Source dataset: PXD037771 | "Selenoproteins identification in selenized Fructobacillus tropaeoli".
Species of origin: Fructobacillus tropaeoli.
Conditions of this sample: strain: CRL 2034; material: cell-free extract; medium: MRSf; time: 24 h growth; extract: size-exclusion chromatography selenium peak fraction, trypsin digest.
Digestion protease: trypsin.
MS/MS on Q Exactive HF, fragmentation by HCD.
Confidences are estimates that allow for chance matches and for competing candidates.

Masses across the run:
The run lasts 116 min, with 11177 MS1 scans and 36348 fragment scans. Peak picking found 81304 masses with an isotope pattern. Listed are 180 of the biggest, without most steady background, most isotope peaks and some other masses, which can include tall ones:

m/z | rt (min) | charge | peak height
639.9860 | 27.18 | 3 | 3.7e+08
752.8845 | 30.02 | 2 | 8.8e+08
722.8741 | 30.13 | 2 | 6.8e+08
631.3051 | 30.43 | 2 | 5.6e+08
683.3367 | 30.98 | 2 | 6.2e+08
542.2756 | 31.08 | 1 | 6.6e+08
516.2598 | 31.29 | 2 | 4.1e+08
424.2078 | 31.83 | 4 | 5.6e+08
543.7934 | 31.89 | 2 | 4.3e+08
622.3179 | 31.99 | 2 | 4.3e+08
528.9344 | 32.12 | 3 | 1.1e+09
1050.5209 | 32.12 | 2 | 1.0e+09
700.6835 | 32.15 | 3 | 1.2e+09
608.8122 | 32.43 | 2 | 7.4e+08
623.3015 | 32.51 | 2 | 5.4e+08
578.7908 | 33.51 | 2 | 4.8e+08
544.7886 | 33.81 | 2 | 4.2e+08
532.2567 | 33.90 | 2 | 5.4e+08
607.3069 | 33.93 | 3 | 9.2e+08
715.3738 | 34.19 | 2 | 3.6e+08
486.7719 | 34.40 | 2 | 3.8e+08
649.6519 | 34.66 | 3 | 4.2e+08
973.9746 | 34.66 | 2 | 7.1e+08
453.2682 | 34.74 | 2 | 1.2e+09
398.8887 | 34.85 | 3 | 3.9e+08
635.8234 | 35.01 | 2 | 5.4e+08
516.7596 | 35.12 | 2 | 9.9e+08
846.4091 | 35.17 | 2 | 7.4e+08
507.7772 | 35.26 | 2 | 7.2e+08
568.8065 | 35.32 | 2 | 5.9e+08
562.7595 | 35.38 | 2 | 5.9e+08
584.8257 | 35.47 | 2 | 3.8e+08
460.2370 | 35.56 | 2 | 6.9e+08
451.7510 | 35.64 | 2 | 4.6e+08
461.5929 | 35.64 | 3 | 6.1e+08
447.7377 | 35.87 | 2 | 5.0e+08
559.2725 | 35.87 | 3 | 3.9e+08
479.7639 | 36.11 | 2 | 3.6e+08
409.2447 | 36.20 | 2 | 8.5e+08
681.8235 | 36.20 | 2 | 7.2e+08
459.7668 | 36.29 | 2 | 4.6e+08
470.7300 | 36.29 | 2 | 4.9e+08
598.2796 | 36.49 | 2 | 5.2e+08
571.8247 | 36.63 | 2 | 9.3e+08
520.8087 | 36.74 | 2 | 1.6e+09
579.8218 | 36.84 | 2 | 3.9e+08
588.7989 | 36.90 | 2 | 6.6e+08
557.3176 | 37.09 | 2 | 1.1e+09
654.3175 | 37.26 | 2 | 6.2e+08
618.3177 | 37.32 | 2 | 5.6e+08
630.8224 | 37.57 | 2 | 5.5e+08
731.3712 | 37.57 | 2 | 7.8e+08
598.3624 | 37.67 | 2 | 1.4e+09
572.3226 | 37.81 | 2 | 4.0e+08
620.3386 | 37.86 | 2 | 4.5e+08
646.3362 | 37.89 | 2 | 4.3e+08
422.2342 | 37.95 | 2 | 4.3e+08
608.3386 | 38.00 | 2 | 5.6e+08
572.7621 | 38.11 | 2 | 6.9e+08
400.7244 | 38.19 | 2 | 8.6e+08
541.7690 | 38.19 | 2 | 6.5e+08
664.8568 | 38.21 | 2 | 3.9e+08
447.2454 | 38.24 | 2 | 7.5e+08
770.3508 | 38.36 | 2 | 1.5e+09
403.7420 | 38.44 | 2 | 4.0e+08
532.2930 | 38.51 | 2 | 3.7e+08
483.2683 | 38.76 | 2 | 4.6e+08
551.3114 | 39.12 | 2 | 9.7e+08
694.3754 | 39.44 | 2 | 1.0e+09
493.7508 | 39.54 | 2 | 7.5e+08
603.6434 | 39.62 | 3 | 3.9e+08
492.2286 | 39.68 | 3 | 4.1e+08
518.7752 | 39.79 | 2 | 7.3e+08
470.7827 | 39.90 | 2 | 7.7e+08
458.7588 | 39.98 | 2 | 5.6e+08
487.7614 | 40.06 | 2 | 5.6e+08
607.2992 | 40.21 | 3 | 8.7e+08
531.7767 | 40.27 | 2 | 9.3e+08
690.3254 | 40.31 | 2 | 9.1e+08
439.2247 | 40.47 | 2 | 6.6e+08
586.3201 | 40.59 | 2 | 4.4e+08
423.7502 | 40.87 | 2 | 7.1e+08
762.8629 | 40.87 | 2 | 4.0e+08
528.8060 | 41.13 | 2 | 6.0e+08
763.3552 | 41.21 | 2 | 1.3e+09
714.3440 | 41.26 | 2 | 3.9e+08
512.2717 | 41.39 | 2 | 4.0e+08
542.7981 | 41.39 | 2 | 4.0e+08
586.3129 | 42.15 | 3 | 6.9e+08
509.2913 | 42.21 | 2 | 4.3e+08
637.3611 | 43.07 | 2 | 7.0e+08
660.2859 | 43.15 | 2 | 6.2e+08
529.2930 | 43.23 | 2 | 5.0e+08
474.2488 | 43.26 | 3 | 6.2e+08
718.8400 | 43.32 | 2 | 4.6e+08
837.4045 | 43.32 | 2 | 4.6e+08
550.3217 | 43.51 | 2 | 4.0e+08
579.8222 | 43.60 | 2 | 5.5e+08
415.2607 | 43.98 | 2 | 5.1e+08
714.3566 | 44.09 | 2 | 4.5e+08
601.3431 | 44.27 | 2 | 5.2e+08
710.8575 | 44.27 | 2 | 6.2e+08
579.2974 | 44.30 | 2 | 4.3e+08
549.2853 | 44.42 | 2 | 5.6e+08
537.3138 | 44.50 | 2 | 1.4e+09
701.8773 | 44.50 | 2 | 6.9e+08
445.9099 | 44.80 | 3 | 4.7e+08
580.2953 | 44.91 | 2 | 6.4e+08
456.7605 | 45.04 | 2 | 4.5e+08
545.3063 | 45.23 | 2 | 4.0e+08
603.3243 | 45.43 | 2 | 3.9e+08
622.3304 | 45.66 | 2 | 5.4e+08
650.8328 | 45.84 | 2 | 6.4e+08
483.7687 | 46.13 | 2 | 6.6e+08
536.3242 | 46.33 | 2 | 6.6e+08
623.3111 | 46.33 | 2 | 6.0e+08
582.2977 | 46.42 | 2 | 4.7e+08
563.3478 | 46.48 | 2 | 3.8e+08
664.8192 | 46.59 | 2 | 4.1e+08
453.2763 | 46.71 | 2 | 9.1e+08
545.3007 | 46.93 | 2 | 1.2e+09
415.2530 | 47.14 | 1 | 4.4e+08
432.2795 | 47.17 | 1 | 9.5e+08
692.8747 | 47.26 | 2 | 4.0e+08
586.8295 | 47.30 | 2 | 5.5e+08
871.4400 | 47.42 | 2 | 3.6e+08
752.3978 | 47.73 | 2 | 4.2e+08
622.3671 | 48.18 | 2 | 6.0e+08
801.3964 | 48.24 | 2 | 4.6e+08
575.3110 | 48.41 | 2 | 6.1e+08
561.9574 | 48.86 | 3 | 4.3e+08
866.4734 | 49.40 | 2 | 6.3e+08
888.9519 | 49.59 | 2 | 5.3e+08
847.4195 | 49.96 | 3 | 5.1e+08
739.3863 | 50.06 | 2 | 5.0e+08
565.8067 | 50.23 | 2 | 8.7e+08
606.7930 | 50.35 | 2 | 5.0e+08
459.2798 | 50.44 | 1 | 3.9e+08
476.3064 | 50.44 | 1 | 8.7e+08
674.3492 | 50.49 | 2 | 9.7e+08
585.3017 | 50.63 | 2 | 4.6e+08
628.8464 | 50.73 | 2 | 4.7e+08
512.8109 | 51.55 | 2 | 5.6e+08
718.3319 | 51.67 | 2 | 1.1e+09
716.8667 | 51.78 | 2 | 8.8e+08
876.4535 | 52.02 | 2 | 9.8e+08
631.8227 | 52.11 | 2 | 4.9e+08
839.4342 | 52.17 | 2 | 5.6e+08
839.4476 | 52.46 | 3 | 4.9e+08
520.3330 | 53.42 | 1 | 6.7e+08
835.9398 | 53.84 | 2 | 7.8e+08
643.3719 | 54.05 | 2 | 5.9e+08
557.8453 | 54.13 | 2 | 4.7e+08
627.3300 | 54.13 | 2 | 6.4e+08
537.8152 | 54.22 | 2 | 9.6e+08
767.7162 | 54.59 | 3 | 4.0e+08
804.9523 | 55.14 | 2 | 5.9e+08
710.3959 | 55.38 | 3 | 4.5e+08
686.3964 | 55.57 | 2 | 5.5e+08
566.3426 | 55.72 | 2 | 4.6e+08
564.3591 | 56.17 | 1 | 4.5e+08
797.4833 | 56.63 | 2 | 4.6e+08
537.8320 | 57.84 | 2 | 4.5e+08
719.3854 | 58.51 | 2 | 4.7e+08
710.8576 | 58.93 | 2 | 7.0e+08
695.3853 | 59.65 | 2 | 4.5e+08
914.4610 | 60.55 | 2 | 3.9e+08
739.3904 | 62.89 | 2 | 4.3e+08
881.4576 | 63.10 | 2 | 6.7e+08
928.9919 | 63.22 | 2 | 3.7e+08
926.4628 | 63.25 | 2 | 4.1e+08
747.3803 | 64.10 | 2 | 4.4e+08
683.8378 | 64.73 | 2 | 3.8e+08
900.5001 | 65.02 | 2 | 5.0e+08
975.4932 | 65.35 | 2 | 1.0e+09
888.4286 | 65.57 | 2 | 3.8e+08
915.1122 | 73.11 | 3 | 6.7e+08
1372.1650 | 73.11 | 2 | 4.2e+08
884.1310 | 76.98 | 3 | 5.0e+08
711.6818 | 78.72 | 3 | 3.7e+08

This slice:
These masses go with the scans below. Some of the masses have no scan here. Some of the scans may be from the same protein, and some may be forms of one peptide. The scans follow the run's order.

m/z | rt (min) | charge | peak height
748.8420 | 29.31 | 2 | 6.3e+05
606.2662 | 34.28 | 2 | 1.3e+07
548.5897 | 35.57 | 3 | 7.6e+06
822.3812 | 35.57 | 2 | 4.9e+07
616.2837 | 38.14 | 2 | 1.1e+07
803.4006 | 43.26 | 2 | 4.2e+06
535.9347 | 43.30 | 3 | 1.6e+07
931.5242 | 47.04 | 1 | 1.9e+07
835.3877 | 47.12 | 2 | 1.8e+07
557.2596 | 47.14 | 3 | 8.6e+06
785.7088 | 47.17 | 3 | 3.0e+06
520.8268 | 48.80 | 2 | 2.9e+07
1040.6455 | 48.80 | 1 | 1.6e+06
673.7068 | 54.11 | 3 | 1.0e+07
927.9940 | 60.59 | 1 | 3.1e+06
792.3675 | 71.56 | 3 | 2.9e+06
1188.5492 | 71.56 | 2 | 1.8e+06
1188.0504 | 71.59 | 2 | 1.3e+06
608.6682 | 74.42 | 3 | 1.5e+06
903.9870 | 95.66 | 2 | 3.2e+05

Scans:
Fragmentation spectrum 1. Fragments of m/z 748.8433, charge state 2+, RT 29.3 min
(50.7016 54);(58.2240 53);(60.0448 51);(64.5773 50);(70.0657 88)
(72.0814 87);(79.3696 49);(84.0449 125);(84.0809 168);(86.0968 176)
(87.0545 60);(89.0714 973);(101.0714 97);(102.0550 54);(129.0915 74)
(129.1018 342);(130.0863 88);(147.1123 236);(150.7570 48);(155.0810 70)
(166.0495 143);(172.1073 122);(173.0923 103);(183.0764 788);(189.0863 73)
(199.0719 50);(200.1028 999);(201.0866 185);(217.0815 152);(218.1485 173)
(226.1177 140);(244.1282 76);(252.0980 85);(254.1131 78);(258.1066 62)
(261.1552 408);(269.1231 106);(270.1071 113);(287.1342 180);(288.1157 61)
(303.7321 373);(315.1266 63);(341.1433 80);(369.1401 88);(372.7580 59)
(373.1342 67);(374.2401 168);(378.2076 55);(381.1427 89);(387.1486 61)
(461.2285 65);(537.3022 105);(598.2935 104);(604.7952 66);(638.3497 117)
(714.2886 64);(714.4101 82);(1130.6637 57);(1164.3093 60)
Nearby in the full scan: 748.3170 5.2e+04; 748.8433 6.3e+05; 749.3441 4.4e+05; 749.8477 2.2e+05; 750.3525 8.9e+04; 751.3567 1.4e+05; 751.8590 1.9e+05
Sequences that fit:
1) AQSEADQETYLNK (99%)
Matched peaks: immonium S (60.0448), immonium E-H2O (84.0449), immonium K-NH3 (84.0809), immonium L/I (86.0968), immonium N (87.0545), immonium Q (101.0714), immonium E (102.0550), y1-H2O (129.1018), y1-NH3 (130.0863), y1 (147.1123), a2 (172.1073), internal-EA-CO (173.0923), b2-NH3 (183.0764), internal-SE-CO (189.0863), internal-SE-H2O (199.0719), b2 (200.1028), internal-EA (201.0866), internal-SE (217.0815), y2-NH3 (244.1282), internal-QE (258.1066), y2 (261.1552), b3-H2O (269.1231), b3-NH3 (270.1071), b3 (287.1342), internal-ADQ (315.1266), internal-DQE (373.1342), y3 (374.2401), y4 (537.3022), y5 (638.3497)

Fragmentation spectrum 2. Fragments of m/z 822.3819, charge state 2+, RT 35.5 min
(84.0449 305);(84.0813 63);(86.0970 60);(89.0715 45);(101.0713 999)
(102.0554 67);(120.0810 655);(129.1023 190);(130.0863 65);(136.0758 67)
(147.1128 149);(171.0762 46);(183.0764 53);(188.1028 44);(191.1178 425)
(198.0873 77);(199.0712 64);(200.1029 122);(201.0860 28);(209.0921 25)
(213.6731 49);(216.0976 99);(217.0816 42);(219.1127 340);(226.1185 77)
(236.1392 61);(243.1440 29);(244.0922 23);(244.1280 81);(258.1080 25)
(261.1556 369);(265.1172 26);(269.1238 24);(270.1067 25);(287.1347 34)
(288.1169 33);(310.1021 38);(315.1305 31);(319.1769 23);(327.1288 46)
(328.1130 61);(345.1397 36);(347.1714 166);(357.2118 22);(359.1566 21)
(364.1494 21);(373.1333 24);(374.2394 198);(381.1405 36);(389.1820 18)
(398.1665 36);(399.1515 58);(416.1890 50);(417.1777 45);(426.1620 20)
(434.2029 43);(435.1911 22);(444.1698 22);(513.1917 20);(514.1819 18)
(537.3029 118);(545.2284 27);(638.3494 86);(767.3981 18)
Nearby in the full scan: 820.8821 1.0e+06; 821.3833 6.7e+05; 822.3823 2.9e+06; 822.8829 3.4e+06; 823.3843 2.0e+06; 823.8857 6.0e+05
Against scan 1, this peptide measures about 147.08 Da heavier. Shared peaks include scan 1's y1, y2, y3, y4 and y5. Moved by the same mass: that scan's b2 to 347.1714 (b3 here), b3 to 434.2029 (b4 here).
Sequences that fit:
1) FAQSEADQETYLNK (99%)
Matched peaks: immonium E-H2O (84.0449), immonium K-NH3 (84.0813), immonium L/I (86.0970), immonium Q (101.0713), immonium E (102.0554), immonium F (120.0810), y1-H2O (129.1023), y1-NH3 (130.0863), immonium Y (136.0758), y1 (147.1128), internal-EA-H2O (183.0764), internal-QS-CO (188.1028), a2 (191.1178), internal-QS-H2O (198.0873), internal-SE-H2O (199.0712), internal-AQ (200.1029), internal-EA (201.0860), internal-QS (216.0976), internal-SE (217.0816), b2 (219.1127), y2-H2O (243.1440), internal-DQ (244.0922), y2-NH3 (244.1280), internal-QE (258.1080), y2 (261.1556), internal-TY (265.1172), internal-AQS-H2O (269.1238), internal-SEA-H2O (270.1067), internal-AQS (287.1347), internal-SEA (288.1169), internal-ADQ (315.1305), a3 (319.1769), internal-QSE-H2O (327.1288), internal-QSE (345.1397), b3 (347.1714), y3-NH3 (357.2118), internal-QET (359.1566), internal-DQE (373.1333), y3 (374.2394), b4-H2O (416.1890), b4-NH3 (417.1777), b4 (434.2029), internal-EADQ (444.1698), y4 (537.3029), y5 (638.3494), y6 (767.3981)

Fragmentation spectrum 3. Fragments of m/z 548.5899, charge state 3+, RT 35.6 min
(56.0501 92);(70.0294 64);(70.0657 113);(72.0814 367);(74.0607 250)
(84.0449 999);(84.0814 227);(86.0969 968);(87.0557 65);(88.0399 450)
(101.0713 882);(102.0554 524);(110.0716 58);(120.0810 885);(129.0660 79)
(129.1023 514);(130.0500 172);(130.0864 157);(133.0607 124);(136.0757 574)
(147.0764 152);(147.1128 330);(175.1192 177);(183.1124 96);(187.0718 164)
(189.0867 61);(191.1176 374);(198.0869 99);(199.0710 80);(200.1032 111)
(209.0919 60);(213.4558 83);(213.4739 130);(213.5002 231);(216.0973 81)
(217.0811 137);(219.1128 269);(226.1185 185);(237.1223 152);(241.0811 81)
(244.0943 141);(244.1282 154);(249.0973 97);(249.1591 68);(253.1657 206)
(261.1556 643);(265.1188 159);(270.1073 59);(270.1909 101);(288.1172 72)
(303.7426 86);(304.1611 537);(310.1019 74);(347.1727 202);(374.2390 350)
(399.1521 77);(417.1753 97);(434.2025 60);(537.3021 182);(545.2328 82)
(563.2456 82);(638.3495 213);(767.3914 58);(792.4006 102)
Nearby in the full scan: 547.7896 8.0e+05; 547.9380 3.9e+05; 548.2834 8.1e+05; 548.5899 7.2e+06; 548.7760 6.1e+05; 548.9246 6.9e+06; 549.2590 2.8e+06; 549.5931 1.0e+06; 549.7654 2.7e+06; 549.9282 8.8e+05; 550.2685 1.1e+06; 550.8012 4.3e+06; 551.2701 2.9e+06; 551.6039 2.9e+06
Same neutral mass as scan 2, in a different charge state and at about the same time. Recurring here: scan 2's b3, b4, y1, y2, y3, y4, y5 and y6.
Sequences that fit:
1) FAQSEADQETYLNK (99%)
Matched peaks: y1²⁺ (74.0607), immonium E-H2O (84.0449), immonium K-NH3 (84.0814), immonium L/I (86.0969), immonium N (87.0557), immonium D (88.0399), immonium Q (101.0713), immonium E (102.0554), immonium F (120.0810), y1-H2O (129.1023), y1-NH3 (130.0864), immonium Y (136.0757), y1 (147.1128), internal-AD (187.0718), internal-SE-CO (189.0867), a2 (191.1176), internal-QS-H2O (198.0869), internal-SE-H2O (199.0710), internal-AQ (200.1032), internal-QS (216.0973), internal-SE (217.0811), b2 (219.1128), internal-TY-CO (237.1223), internal-DQ (244.0943), y2-NH3 (244.1282), y2 (261.1556), internal-TY (265.1188), internal-SEA-H2O (270.1073), internal-SEA (288.1172), b3 (347.1727), y3 (374.2390), b4-NH3 (417.1753), b4 (434.2025), y4 (537.3021), b5-H2O (545.2328), b5 (563.2456), y5 (638.3495), y6 (767.3914)

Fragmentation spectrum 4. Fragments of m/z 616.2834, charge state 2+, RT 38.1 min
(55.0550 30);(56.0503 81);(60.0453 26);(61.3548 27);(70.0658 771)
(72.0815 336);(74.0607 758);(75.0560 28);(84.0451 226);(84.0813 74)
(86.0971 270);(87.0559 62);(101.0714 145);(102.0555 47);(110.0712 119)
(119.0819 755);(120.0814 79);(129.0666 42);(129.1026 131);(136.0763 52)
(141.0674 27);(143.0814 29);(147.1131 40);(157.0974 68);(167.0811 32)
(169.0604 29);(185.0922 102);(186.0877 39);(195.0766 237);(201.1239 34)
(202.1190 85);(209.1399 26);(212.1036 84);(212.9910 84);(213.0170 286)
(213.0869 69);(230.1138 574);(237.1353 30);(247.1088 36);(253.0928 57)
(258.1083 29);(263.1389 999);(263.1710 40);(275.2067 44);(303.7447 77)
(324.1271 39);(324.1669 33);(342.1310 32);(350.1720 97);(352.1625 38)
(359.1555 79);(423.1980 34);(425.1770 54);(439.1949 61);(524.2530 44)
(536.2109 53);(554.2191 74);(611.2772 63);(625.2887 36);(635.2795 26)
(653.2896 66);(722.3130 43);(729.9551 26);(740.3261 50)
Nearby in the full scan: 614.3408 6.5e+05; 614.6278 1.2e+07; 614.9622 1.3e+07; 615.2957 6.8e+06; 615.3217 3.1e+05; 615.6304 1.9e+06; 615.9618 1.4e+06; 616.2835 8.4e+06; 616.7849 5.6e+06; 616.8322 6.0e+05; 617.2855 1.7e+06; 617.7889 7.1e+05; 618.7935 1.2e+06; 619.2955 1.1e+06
Sequences that fit: unknown

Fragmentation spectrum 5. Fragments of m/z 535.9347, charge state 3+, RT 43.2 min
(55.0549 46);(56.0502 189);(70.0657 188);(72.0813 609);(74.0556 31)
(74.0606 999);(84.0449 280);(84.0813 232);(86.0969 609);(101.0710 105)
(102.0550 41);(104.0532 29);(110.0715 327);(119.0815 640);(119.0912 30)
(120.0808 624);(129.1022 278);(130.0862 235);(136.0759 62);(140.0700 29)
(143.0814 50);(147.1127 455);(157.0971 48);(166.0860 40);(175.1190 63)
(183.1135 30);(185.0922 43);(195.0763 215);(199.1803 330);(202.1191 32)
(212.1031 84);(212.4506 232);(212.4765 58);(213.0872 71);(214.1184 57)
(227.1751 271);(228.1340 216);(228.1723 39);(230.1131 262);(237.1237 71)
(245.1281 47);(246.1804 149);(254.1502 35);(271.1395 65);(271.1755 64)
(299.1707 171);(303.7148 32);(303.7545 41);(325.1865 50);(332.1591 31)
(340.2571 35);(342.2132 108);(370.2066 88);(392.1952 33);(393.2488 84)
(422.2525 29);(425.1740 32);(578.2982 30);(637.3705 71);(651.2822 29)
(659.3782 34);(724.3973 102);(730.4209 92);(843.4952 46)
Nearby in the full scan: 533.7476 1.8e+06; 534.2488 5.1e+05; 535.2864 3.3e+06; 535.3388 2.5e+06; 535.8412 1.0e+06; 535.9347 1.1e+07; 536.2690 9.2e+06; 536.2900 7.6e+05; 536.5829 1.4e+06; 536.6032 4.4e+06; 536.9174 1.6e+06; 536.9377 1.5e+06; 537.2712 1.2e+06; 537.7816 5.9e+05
Sequences that fit:
1) TQETADHVSPFFVK (90%)
Matched peaks: immonium P (70.0657), immonium V (72.0813), y1²⁺ (74.0606), immonium E-H2O (84.0449), immonium K-NH3 (84.0813), immonium Q (101.0710), immonium E (102.0550), immonium H (110.0715), immonium F (120.0808), y1-H2O (129.1022), y1-NH3 (130.0862), y1 (147.1127), internal-SP-CO (157.0971), internal-SP (185.0922), a2 (202.1191), b2-H2O (212.1031), b2-NH3 (213.0872), y2-H2O (228.1723), b2 (230.1131), internal-PF (245.1281), y2 (246.1804), internal-SPF (332.1591), internal-PFF (392.1952), y3 (393.2488), internal-TADH (425.1740), y5 (637.3705), y6 (724.3973)

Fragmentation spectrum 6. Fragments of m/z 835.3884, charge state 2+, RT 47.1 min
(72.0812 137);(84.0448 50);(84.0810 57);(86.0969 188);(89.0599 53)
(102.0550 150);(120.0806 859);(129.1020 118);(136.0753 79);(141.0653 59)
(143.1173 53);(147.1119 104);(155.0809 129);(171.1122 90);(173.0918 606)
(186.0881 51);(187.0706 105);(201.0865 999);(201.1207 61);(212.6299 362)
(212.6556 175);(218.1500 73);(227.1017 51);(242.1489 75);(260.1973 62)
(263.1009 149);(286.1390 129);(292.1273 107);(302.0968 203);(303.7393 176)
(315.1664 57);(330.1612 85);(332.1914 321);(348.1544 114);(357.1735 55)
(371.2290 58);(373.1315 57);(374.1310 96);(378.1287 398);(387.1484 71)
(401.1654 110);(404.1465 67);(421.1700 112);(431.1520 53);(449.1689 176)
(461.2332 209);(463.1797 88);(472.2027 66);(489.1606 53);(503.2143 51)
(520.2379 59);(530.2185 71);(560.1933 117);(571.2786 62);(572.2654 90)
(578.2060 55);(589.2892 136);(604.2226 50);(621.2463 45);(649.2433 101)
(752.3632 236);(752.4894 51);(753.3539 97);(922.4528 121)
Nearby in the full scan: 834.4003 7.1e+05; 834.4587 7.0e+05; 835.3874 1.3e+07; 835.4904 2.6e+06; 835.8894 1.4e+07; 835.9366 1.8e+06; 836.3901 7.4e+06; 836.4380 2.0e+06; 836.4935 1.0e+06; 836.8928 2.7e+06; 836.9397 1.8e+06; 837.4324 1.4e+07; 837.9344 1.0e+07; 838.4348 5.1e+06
Sequences that fit:
1) AEFDDAVAVYQENAK (99%)
Matched peaks: immonium V (72.0812), immonium E-H2O (84.0448), immonium K-NH3 (84.0810), immonium E (102.0550), immonium F (120.0806), y1-H2O (129.1020), immonium Y (136.0753), internal-AV-CO (143.1173), y1 (147.1119), internal-AV (171.1122), a2 (173.0918), internal-NA (186.0881), internal-DA (187.0706), b2 (201.0865), y2-NH3 (201.1207), y2 (218.1500), internal-AVA (242.1489), internal-FD (263.1009), internal-DAV (286.1390), internal-YQ (292.1273), internal-DDA (302.0968), y3-NH3 (315.1664), y3 (332.1914), b3 (348.1544), internal-DAVA (357.1735), internal-FDD (378.1287), internal-DDAV (401.1654), internal-YQE (421.1700), y4 (461.2332), b4 (463.1797), internal-VYQE (520.2379), b5-H2O (560.1933), y5-H2O (571.2786), y5-NH3 (572.2654), b5 (578.2060), y5 (589.2892), a6 (621.2463), b6 (649.2433), y6 (752.3632), y8 (922.4528)

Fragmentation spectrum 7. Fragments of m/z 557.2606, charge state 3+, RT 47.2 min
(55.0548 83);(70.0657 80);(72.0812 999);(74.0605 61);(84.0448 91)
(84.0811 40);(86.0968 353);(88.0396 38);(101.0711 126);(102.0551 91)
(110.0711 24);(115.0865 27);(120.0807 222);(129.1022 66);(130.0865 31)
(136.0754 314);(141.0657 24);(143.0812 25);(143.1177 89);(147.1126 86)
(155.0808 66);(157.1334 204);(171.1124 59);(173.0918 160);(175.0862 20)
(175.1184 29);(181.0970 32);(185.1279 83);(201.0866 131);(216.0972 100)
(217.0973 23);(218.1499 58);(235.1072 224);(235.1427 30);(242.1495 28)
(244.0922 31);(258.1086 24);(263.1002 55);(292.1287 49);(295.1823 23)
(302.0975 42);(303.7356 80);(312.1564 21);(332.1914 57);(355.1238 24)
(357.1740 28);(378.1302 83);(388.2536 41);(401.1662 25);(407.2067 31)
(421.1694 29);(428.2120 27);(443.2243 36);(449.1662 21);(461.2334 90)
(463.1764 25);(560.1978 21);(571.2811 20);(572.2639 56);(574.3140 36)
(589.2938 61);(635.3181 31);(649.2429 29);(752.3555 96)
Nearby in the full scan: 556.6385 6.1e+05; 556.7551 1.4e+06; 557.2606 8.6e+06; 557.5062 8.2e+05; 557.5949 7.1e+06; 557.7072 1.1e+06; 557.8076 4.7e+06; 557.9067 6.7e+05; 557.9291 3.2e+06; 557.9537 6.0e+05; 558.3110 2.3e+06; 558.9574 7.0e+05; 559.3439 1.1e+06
The same neutral mass as scan 6, at another charge and at about the same time. Recurring here: that scan's b4, b6, y1, y2, y3, y4, y5 and y6.
Sequences that fit:
1) AEFDDAVAVYQENAK (99%)
Matched peaks: immonium V (72.0812), y1²⁺ (74.0605), immonium E-H2O (84.0448), immonium K-NH3 (84.0811), immonium D (88.0396), immonium Q (101.0711), immonium E (102.0551), immonium F (120.0807), y1-H2O (129.1022), y1-NH3 (130.0865), immonium Y (136.0754), internal-AV-CO (143.1177), y1 (147.1126), internal-AV (171.1124), a2 (173.0918), b2 (201.0866), internal-EN-CO (216.0972), y2 (218.1499), internal-FD-CO (235.1072), internal-AVA (242.1495), internal-EN (244.0922), internal-QE (258.1086), internal-FD (263.1002), internal-YQ (292.1287), internal-DDA (302.0975), y3 (332.1914), internal-DAVA (357.1740), internal-FDD (378.1302), internal-DDAV (401.1662), internal-YQE (421.1694), y4-H2O (443.2243), internal-FDDA (449.1662), y4 (461.2334), b4 (463.1764), b5-H2O (560.1978), y5-H2O (571.2811), y5-NH3 (572.2639), y5 (589.2938), b6 (649.2429), y6 (752.3555)

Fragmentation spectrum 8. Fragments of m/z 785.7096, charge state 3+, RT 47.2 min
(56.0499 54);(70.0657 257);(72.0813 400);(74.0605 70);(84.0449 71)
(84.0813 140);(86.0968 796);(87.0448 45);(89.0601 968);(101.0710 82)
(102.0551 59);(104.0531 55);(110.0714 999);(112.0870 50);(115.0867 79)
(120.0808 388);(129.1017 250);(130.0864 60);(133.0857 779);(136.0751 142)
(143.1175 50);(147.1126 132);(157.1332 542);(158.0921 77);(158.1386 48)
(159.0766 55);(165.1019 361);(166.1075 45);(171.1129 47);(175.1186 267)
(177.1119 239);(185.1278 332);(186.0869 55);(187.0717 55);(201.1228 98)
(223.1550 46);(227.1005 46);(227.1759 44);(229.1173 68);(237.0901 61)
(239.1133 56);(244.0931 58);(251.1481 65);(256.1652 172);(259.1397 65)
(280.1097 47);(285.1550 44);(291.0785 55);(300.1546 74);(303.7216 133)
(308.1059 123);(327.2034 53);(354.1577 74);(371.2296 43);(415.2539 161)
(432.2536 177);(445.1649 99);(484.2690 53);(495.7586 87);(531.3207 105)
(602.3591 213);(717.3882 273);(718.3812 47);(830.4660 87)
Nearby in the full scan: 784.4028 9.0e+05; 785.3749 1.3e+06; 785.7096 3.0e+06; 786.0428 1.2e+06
Sequences that fit: unassigned

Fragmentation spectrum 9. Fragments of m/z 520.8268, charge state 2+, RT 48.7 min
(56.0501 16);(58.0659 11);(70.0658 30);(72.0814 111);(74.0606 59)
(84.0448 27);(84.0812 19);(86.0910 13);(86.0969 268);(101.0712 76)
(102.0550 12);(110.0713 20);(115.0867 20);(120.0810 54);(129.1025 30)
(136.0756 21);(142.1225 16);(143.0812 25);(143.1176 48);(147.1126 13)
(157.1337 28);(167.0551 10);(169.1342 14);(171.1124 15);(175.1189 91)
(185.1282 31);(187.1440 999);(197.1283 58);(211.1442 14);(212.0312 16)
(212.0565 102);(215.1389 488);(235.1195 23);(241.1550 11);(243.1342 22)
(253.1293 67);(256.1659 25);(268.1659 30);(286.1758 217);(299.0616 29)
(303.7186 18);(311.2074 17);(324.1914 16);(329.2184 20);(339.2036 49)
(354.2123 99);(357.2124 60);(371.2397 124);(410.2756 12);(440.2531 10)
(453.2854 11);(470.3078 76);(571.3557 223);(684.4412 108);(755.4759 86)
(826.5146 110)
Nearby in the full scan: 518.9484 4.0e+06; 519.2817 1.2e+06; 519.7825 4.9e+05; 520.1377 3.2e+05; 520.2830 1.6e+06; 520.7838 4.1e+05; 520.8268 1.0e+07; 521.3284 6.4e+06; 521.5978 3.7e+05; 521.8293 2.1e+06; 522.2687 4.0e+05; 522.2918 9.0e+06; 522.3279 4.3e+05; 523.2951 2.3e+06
Sequences that fit:
1) TLAALTVPVR (99%)
Matched peaks: immonium P (70.0658), immonium V (72.0814), a1 (74.0606), immonium L/I (86.0969), internal-AA-CO (115.0867), internal-AA (143.0812), internal-LA-CO (157.1337), y1 (175.1189), internal-LA (185.1282), a2 (187.1440), b2-H2O (197.1283), b2 (215.1389), internal-LAA (256.1659), b3-H2O (268.1659), b3 (286.1758), a4 (329.2184), b4-H2O (339.2036), y3-NH3 (354.2123), b4 (357.2124), y3 (371.2397), y4-NH3 (453.2854), y4 (470.3078), y6 (684.4412), y7 (755.4759), y8 (826.5146)

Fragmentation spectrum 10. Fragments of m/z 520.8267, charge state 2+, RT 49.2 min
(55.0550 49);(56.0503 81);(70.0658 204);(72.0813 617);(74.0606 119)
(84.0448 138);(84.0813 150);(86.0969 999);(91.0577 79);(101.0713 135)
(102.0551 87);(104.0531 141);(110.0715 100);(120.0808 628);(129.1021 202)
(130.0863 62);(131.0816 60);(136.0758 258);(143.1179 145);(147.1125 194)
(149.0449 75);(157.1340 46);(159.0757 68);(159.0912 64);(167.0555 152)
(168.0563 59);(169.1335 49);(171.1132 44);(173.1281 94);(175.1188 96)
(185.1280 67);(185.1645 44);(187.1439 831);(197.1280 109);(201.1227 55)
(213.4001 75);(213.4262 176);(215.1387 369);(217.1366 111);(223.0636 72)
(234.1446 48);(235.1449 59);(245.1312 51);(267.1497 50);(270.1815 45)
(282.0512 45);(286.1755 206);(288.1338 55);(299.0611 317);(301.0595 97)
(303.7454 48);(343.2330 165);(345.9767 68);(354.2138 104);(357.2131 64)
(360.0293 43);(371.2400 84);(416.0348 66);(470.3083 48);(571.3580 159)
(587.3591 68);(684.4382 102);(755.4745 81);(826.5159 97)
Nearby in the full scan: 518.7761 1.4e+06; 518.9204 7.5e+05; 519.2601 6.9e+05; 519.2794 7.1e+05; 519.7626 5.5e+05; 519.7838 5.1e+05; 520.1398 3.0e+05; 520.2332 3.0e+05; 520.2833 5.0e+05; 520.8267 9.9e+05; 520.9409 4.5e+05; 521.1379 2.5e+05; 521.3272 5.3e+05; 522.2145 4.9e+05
The same precursor as scan 9. Recurring here: that scan's b3, b4, y1, y3, y4, y6, y7 and y8.
Sequences that fit:
1) TLAALTVPVR (99%)
Matched peaks: immonium P (70.0658), immonium V (72.0813), a1 (74.0606), immonium L/I (86.0969), internal-LA-CO (157.1340), internal-TV-CO (173.1281), y1 (175.1188), internal-LA (185.1280), a2 (187.1439), b2-H2O (197.1280), internal-TV (201.1227), b2 (215.1387), b3 (286.1755), y3-NH3 (354.2138), b4 (357.2131), y3 (371.2400), y4 (470.3083), y5 (571.3580), y6 (684.4382), y7 (755.4745), y8 (826.5159)

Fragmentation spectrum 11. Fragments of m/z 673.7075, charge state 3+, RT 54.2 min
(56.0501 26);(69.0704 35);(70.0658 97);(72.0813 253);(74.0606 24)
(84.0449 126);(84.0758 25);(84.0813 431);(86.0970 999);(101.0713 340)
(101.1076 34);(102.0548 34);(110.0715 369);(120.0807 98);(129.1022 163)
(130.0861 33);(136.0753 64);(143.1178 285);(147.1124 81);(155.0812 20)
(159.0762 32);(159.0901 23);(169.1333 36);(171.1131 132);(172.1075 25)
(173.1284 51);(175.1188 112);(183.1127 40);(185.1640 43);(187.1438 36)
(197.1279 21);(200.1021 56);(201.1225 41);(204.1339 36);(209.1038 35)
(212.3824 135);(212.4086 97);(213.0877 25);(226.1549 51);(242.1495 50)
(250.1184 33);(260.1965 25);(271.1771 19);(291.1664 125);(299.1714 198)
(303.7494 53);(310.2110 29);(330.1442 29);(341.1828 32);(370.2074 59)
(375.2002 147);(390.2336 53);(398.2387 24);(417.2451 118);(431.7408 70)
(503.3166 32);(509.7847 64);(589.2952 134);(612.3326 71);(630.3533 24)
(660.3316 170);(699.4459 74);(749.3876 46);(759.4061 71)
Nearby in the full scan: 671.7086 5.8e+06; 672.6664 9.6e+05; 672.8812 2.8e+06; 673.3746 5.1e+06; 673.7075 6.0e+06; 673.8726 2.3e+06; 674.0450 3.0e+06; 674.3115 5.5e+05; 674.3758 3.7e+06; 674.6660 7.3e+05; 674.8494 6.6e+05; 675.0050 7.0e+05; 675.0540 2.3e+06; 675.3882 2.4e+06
Sequences that fit: unknown
Part of the spectrum fits: KPDLSAHLVGLQVAGDLER/3 at m/z 673.37, with y1 (175.1188), b2 (226.1549), b3 (341.1828), y3 (417.2451), y5 (589.2952), b6 (612.3326), y6 (660.3316)

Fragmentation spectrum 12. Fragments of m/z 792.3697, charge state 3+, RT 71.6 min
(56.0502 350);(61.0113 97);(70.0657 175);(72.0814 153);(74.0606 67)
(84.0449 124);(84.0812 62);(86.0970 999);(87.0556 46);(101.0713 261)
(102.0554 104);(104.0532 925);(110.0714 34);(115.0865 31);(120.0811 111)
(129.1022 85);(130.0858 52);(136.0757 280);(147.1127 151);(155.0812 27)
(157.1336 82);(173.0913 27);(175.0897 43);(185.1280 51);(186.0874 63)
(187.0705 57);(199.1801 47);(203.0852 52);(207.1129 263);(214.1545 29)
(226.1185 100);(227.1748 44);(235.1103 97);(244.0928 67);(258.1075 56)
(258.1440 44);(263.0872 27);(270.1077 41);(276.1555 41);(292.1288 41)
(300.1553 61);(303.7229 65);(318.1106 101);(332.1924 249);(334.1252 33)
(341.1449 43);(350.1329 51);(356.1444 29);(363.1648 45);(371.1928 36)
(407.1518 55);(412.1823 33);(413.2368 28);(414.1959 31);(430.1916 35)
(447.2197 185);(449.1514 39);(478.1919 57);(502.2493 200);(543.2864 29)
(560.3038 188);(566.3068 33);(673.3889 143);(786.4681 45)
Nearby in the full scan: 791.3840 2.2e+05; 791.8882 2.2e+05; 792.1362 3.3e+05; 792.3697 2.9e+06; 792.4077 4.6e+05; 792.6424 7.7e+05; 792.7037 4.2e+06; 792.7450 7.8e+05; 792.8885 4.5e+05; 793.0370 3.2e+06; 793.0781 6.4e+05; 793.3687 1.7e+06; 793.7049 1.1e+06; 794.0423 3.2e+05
Sequences that fit:
1) AYQDYADATAMMADALILDGQK (90%)
Matched peaks: y1²⁺ (74.0606), immonium Q-NH3 (84.0449), immonium K-NH3 (84.0812), immonium L/I (86.0970), immonium Q (101.0713), immonium M (104.0532), y1-H2O (129.1022), y1-NH3 (130.0858), immonium Y (136.0757), y1 (147.1127), internal-AT-H2O (155.0812), internal-AL-CO (157.1336), internal-AT (173.0913), internal-AM-CO (175.0897), internal-AL (185.1280), internal-GQ (186.0874), internal-AD (187.0705), internal-LI-CO (199.1801), internal-AM (203.0852), a2 (207.1129), internal-LI (227.1748), b2 (235.1103), internal-QD (244.0928), internal-ADA (258.1075), y2-NH3 (258.1440), internal-MM (263.0872), internal-YQ (292.1288), internal-DAL (300.1553), internal-MAD (318.1106), y3 (332.1924), internal-AMM (334.1252), internal-DYA (350.1329), b3 (363.1648), internal-ADAL (371.1928), internal-DALI (413.2368), internal-LDGQ (414.1959), y4-NH3 (430.1916), y4 (447.2197), internal-MMAD (449.1514), b4 (478.1919), y5 (560.3038), y6 (673.3889), y7 (786.4681)

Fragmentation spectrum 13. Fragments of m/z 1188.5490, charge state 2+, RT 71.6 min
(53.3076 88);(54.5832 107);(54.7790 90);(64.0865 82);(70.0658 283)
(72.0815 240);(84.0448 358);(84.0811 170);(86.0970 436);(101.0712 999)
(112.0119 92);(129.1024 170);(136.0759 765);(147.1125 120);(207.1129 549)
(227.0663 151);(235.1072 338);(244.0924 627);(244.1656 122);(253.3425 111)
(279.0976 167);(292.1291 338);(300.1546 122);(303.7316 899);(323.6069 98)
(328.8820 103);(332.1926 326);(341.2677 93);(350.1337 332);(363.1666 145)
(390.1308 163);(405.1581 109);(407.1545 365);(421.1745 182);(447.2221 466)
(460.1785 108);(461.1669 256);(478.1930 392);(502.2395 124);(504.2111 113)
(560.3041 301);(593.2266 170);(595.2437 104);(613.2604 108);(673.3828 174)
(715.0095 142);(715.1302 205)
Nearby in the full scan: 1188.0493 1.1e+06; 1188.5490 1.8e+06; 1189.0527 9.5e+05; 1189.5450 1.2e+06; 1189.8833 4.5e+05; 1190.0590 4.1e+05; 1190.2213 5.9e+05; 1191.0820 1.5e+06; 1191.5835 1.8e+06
Sequences that fit:
1) AYQDYADATAMMADALILDGQK as its M+1 isotope (90%)
Matched peaks: immonium Q-NH3 (84.0448), immonium K-NH3 (84.0811), immonium L/I (86.0970), immonium Q (101.0712), y1-H2O (129.1024), immonium Y (136.0759), y1 (147.1125), a2 (207.1129), b2 (235.1072), internal-DAL (300.1546), y3 (332.1926), internal-DYA (350.1337), b3 (363.1666), internal-YQD (407.1545), internal-YADA (421.1745), y4 (447.2221), b4-H2O (460.1785), b4-NH3 (461.1669), b4 (478.1930), y5 (560.3041), y6 (673.3828)

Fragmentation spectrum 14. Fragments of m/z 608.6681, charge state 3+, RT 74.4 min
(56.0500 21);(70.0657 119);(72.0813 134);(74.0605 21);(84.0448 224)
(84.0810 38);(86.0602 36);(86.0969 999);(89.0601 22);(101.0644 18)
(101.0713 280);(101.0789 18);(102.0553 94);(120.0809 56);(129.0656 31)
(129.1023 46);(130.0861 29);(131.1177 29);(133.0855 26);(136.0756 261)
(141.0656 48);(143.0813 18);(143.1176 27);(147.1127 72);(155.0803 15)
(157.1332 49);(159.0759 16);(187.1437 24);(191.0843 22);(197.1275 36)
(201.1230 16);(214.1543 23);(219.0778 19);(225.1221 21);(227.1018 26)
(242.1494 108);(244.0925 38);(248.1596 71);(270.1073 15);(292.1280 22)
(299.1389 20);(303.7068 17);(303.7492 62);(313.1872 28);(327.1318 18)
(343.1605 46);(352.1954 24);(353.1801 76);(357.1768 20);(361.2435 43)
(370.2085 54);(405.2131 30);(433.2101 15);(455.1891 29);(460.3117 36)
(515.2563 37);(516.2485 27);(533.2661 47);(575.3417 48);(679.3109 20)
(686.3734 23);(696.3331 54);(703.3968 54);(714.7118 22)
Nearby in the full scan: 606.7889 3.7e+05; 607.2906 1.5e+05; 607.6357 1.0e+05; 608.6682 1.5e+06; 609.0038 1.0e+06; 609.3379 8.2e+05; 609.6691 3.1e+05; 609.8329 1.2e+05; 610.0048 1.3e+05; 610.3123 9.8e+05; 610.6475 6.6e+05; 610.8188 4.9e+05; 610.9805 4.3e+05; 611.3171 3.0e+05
Sequences that fit:
1) QLQYYLQALQDVLTK (99%)
Matched peaks: immonium V (72.0813), y1²⁺ (74.0605), immonium Q-NH3 (84.0448), immonium K-NH3 (84.0810), immonium L/I (86.0969), a1 (101.0713), y1-H2O (129.1023), y1-NH3 (130.0861), immonium Y (136.0756), y1 (147.1127), a2 (214.1543), b2-NH3 (225.1221), b2 (242.1494), internal-QD (244.0925), y2 (248.1596), internal-QY (292.1280), internal-YY-CO (299.1389), internal-LQA (313.1872), internal-YY (327.1318), internal-QDV (343.1605), b3-H2O (352.1954), b3-NH3 (353.1801), internal-LQD (357.1768), y3 (361.2435), b3 (370.2085), internal-LQY (405.2131), internal-QYY (455.1891), y4 (460.3117), b4-H2O (515.2563), b4-NH3 (516.2485), b4 (533.2661), y5 (575.3417), b5-NH3 (679.3109), y6-NH3 (686.3734), b5 (696.3331), y6 (703.3968)

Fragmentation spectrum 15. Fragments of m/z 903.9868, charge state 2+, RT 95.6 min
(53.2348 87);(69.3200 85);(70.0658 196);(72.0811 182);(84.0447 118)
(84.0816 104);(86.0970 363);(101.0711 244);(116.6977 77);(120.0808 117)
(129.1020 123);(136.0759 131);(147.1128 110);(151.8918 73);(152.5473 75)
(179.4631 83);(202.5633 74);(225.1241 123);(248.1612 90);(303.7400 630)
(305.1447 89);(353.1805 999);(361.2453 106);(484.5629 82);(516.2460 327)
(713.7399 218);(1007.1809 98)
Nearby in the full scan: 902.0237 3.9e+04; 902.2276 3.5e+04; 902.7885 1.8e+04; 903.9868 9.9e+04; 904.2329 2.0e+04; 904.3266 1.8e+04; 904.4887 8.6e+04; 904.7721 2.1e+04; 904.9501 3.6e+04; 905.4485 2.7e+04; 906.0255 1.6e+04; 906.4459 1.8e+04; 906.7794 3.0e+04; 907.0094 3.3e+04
Compared with scan 14, the neutral mass is about 17.02 Da lighter. Recurring here: scan 14's y1, y2 and y3. Moved by the same mass: scan 14's b2 to 225.1241, b3 to 353.1805, b4 to 516.2460.
Sequences that fit:
1) (-17.03)-QLQYYLQALQDVLTK (90%)
Matched peaks: immonium V (72.0811), a1 (84.0447), immonium K-NH3 (84.0816), immonium L/I (86.0970), immonium Q (101.0711), y1-H2O (129.1020), immonium Y (136.0759), y1 (147.1128), b2 (225.1241), y2 (248.1612), b3 (353.1805), y3 (361.2453), b4 (516.2460)

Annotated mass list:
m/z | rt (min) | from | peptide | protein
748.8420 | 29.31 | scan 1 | AQSEADQETYLNK | Methyl-accepting chemotaxis protein (A0A3F3H0D2)
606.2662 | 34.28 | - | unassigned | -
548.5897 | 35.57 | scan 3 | FAQSEADQETYLNK | Methyl-accepting chemotaxis protein (A0A3F3H0D2)
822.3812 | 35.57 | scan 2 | FAQSEADQETYLNK | Methyl-accepting chemotaxis protein (A0A3F3H0D2)
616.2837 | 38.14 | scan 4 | unassigned | -
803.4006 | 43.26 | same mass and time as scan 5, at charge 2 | TQETADHVSPFFVK | Methyl-accepting chemotaxis protein (A0A3F3H0D2)
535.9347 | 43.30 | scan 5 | TQETADHVSPFFVK | Methyl-accepting chemotaxis protein (A0A3F3H0D2)
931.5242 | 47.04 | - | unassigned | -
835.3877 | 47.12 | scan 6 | AEFDDAVAVYQENAK | Methyl-accepting chemotaxis protein (A0A3F3H0D2)
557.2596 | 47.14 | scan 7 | AEFDDAVAVYQENAK | Methyl-accepting chemotaxis protein (A0A3F3H0D2)
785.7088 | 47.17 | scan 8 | unassigned | -
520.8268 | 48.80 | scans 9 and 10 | TLAALTVPVR | Methyl-accepting chemotaxis protein (A0A3F3H0D2)
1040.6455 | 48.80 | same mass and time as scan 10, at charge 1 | TLAALTVPVR | Methyl-accepting chemotaxis protein (A0A3F3H0D2)
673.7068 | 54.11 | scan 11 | unassigned | -
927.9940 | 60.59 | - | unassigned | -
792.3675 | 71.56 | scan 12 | AYQDYADATAMMADALILDGQK | Methyl-accepting chemotaxis protein (A0A3F3H0D2)
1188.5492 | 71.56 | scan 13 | AYQDYADATAMMADALILDGQK as its M+1 isotope | Methyl-accepting chemotaxis protein (A0A3F3H0D2)
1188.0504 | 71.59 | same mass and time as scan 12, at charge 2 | AYQDYADATAMMADALILDGQK | Methyl-accepting chemotaxis protein (A0A3F3H0D2)
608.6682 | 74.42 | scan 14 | QLQYYLQALQDVLTK | Methyl-accepting chemotaxis protein (A0A3F3H0D2)
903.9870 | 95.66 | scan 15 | (-17.03)-QLQYYLQALQDVLTK | Methyl-accepting chemotaxis protein (A0A3F3H0D2)

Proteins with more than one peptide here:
- Scans 1, 2, 3, 5, 6, 7, 9, 10, 12, 13, 14 and 15: 7 peptides of Methyl-accepting chemotaxis protein (FTRO_0060570, A0A3F3H0D2). These scans cover residues 8-36, 59-83, 94-115 and 121-134 of its 145 residues.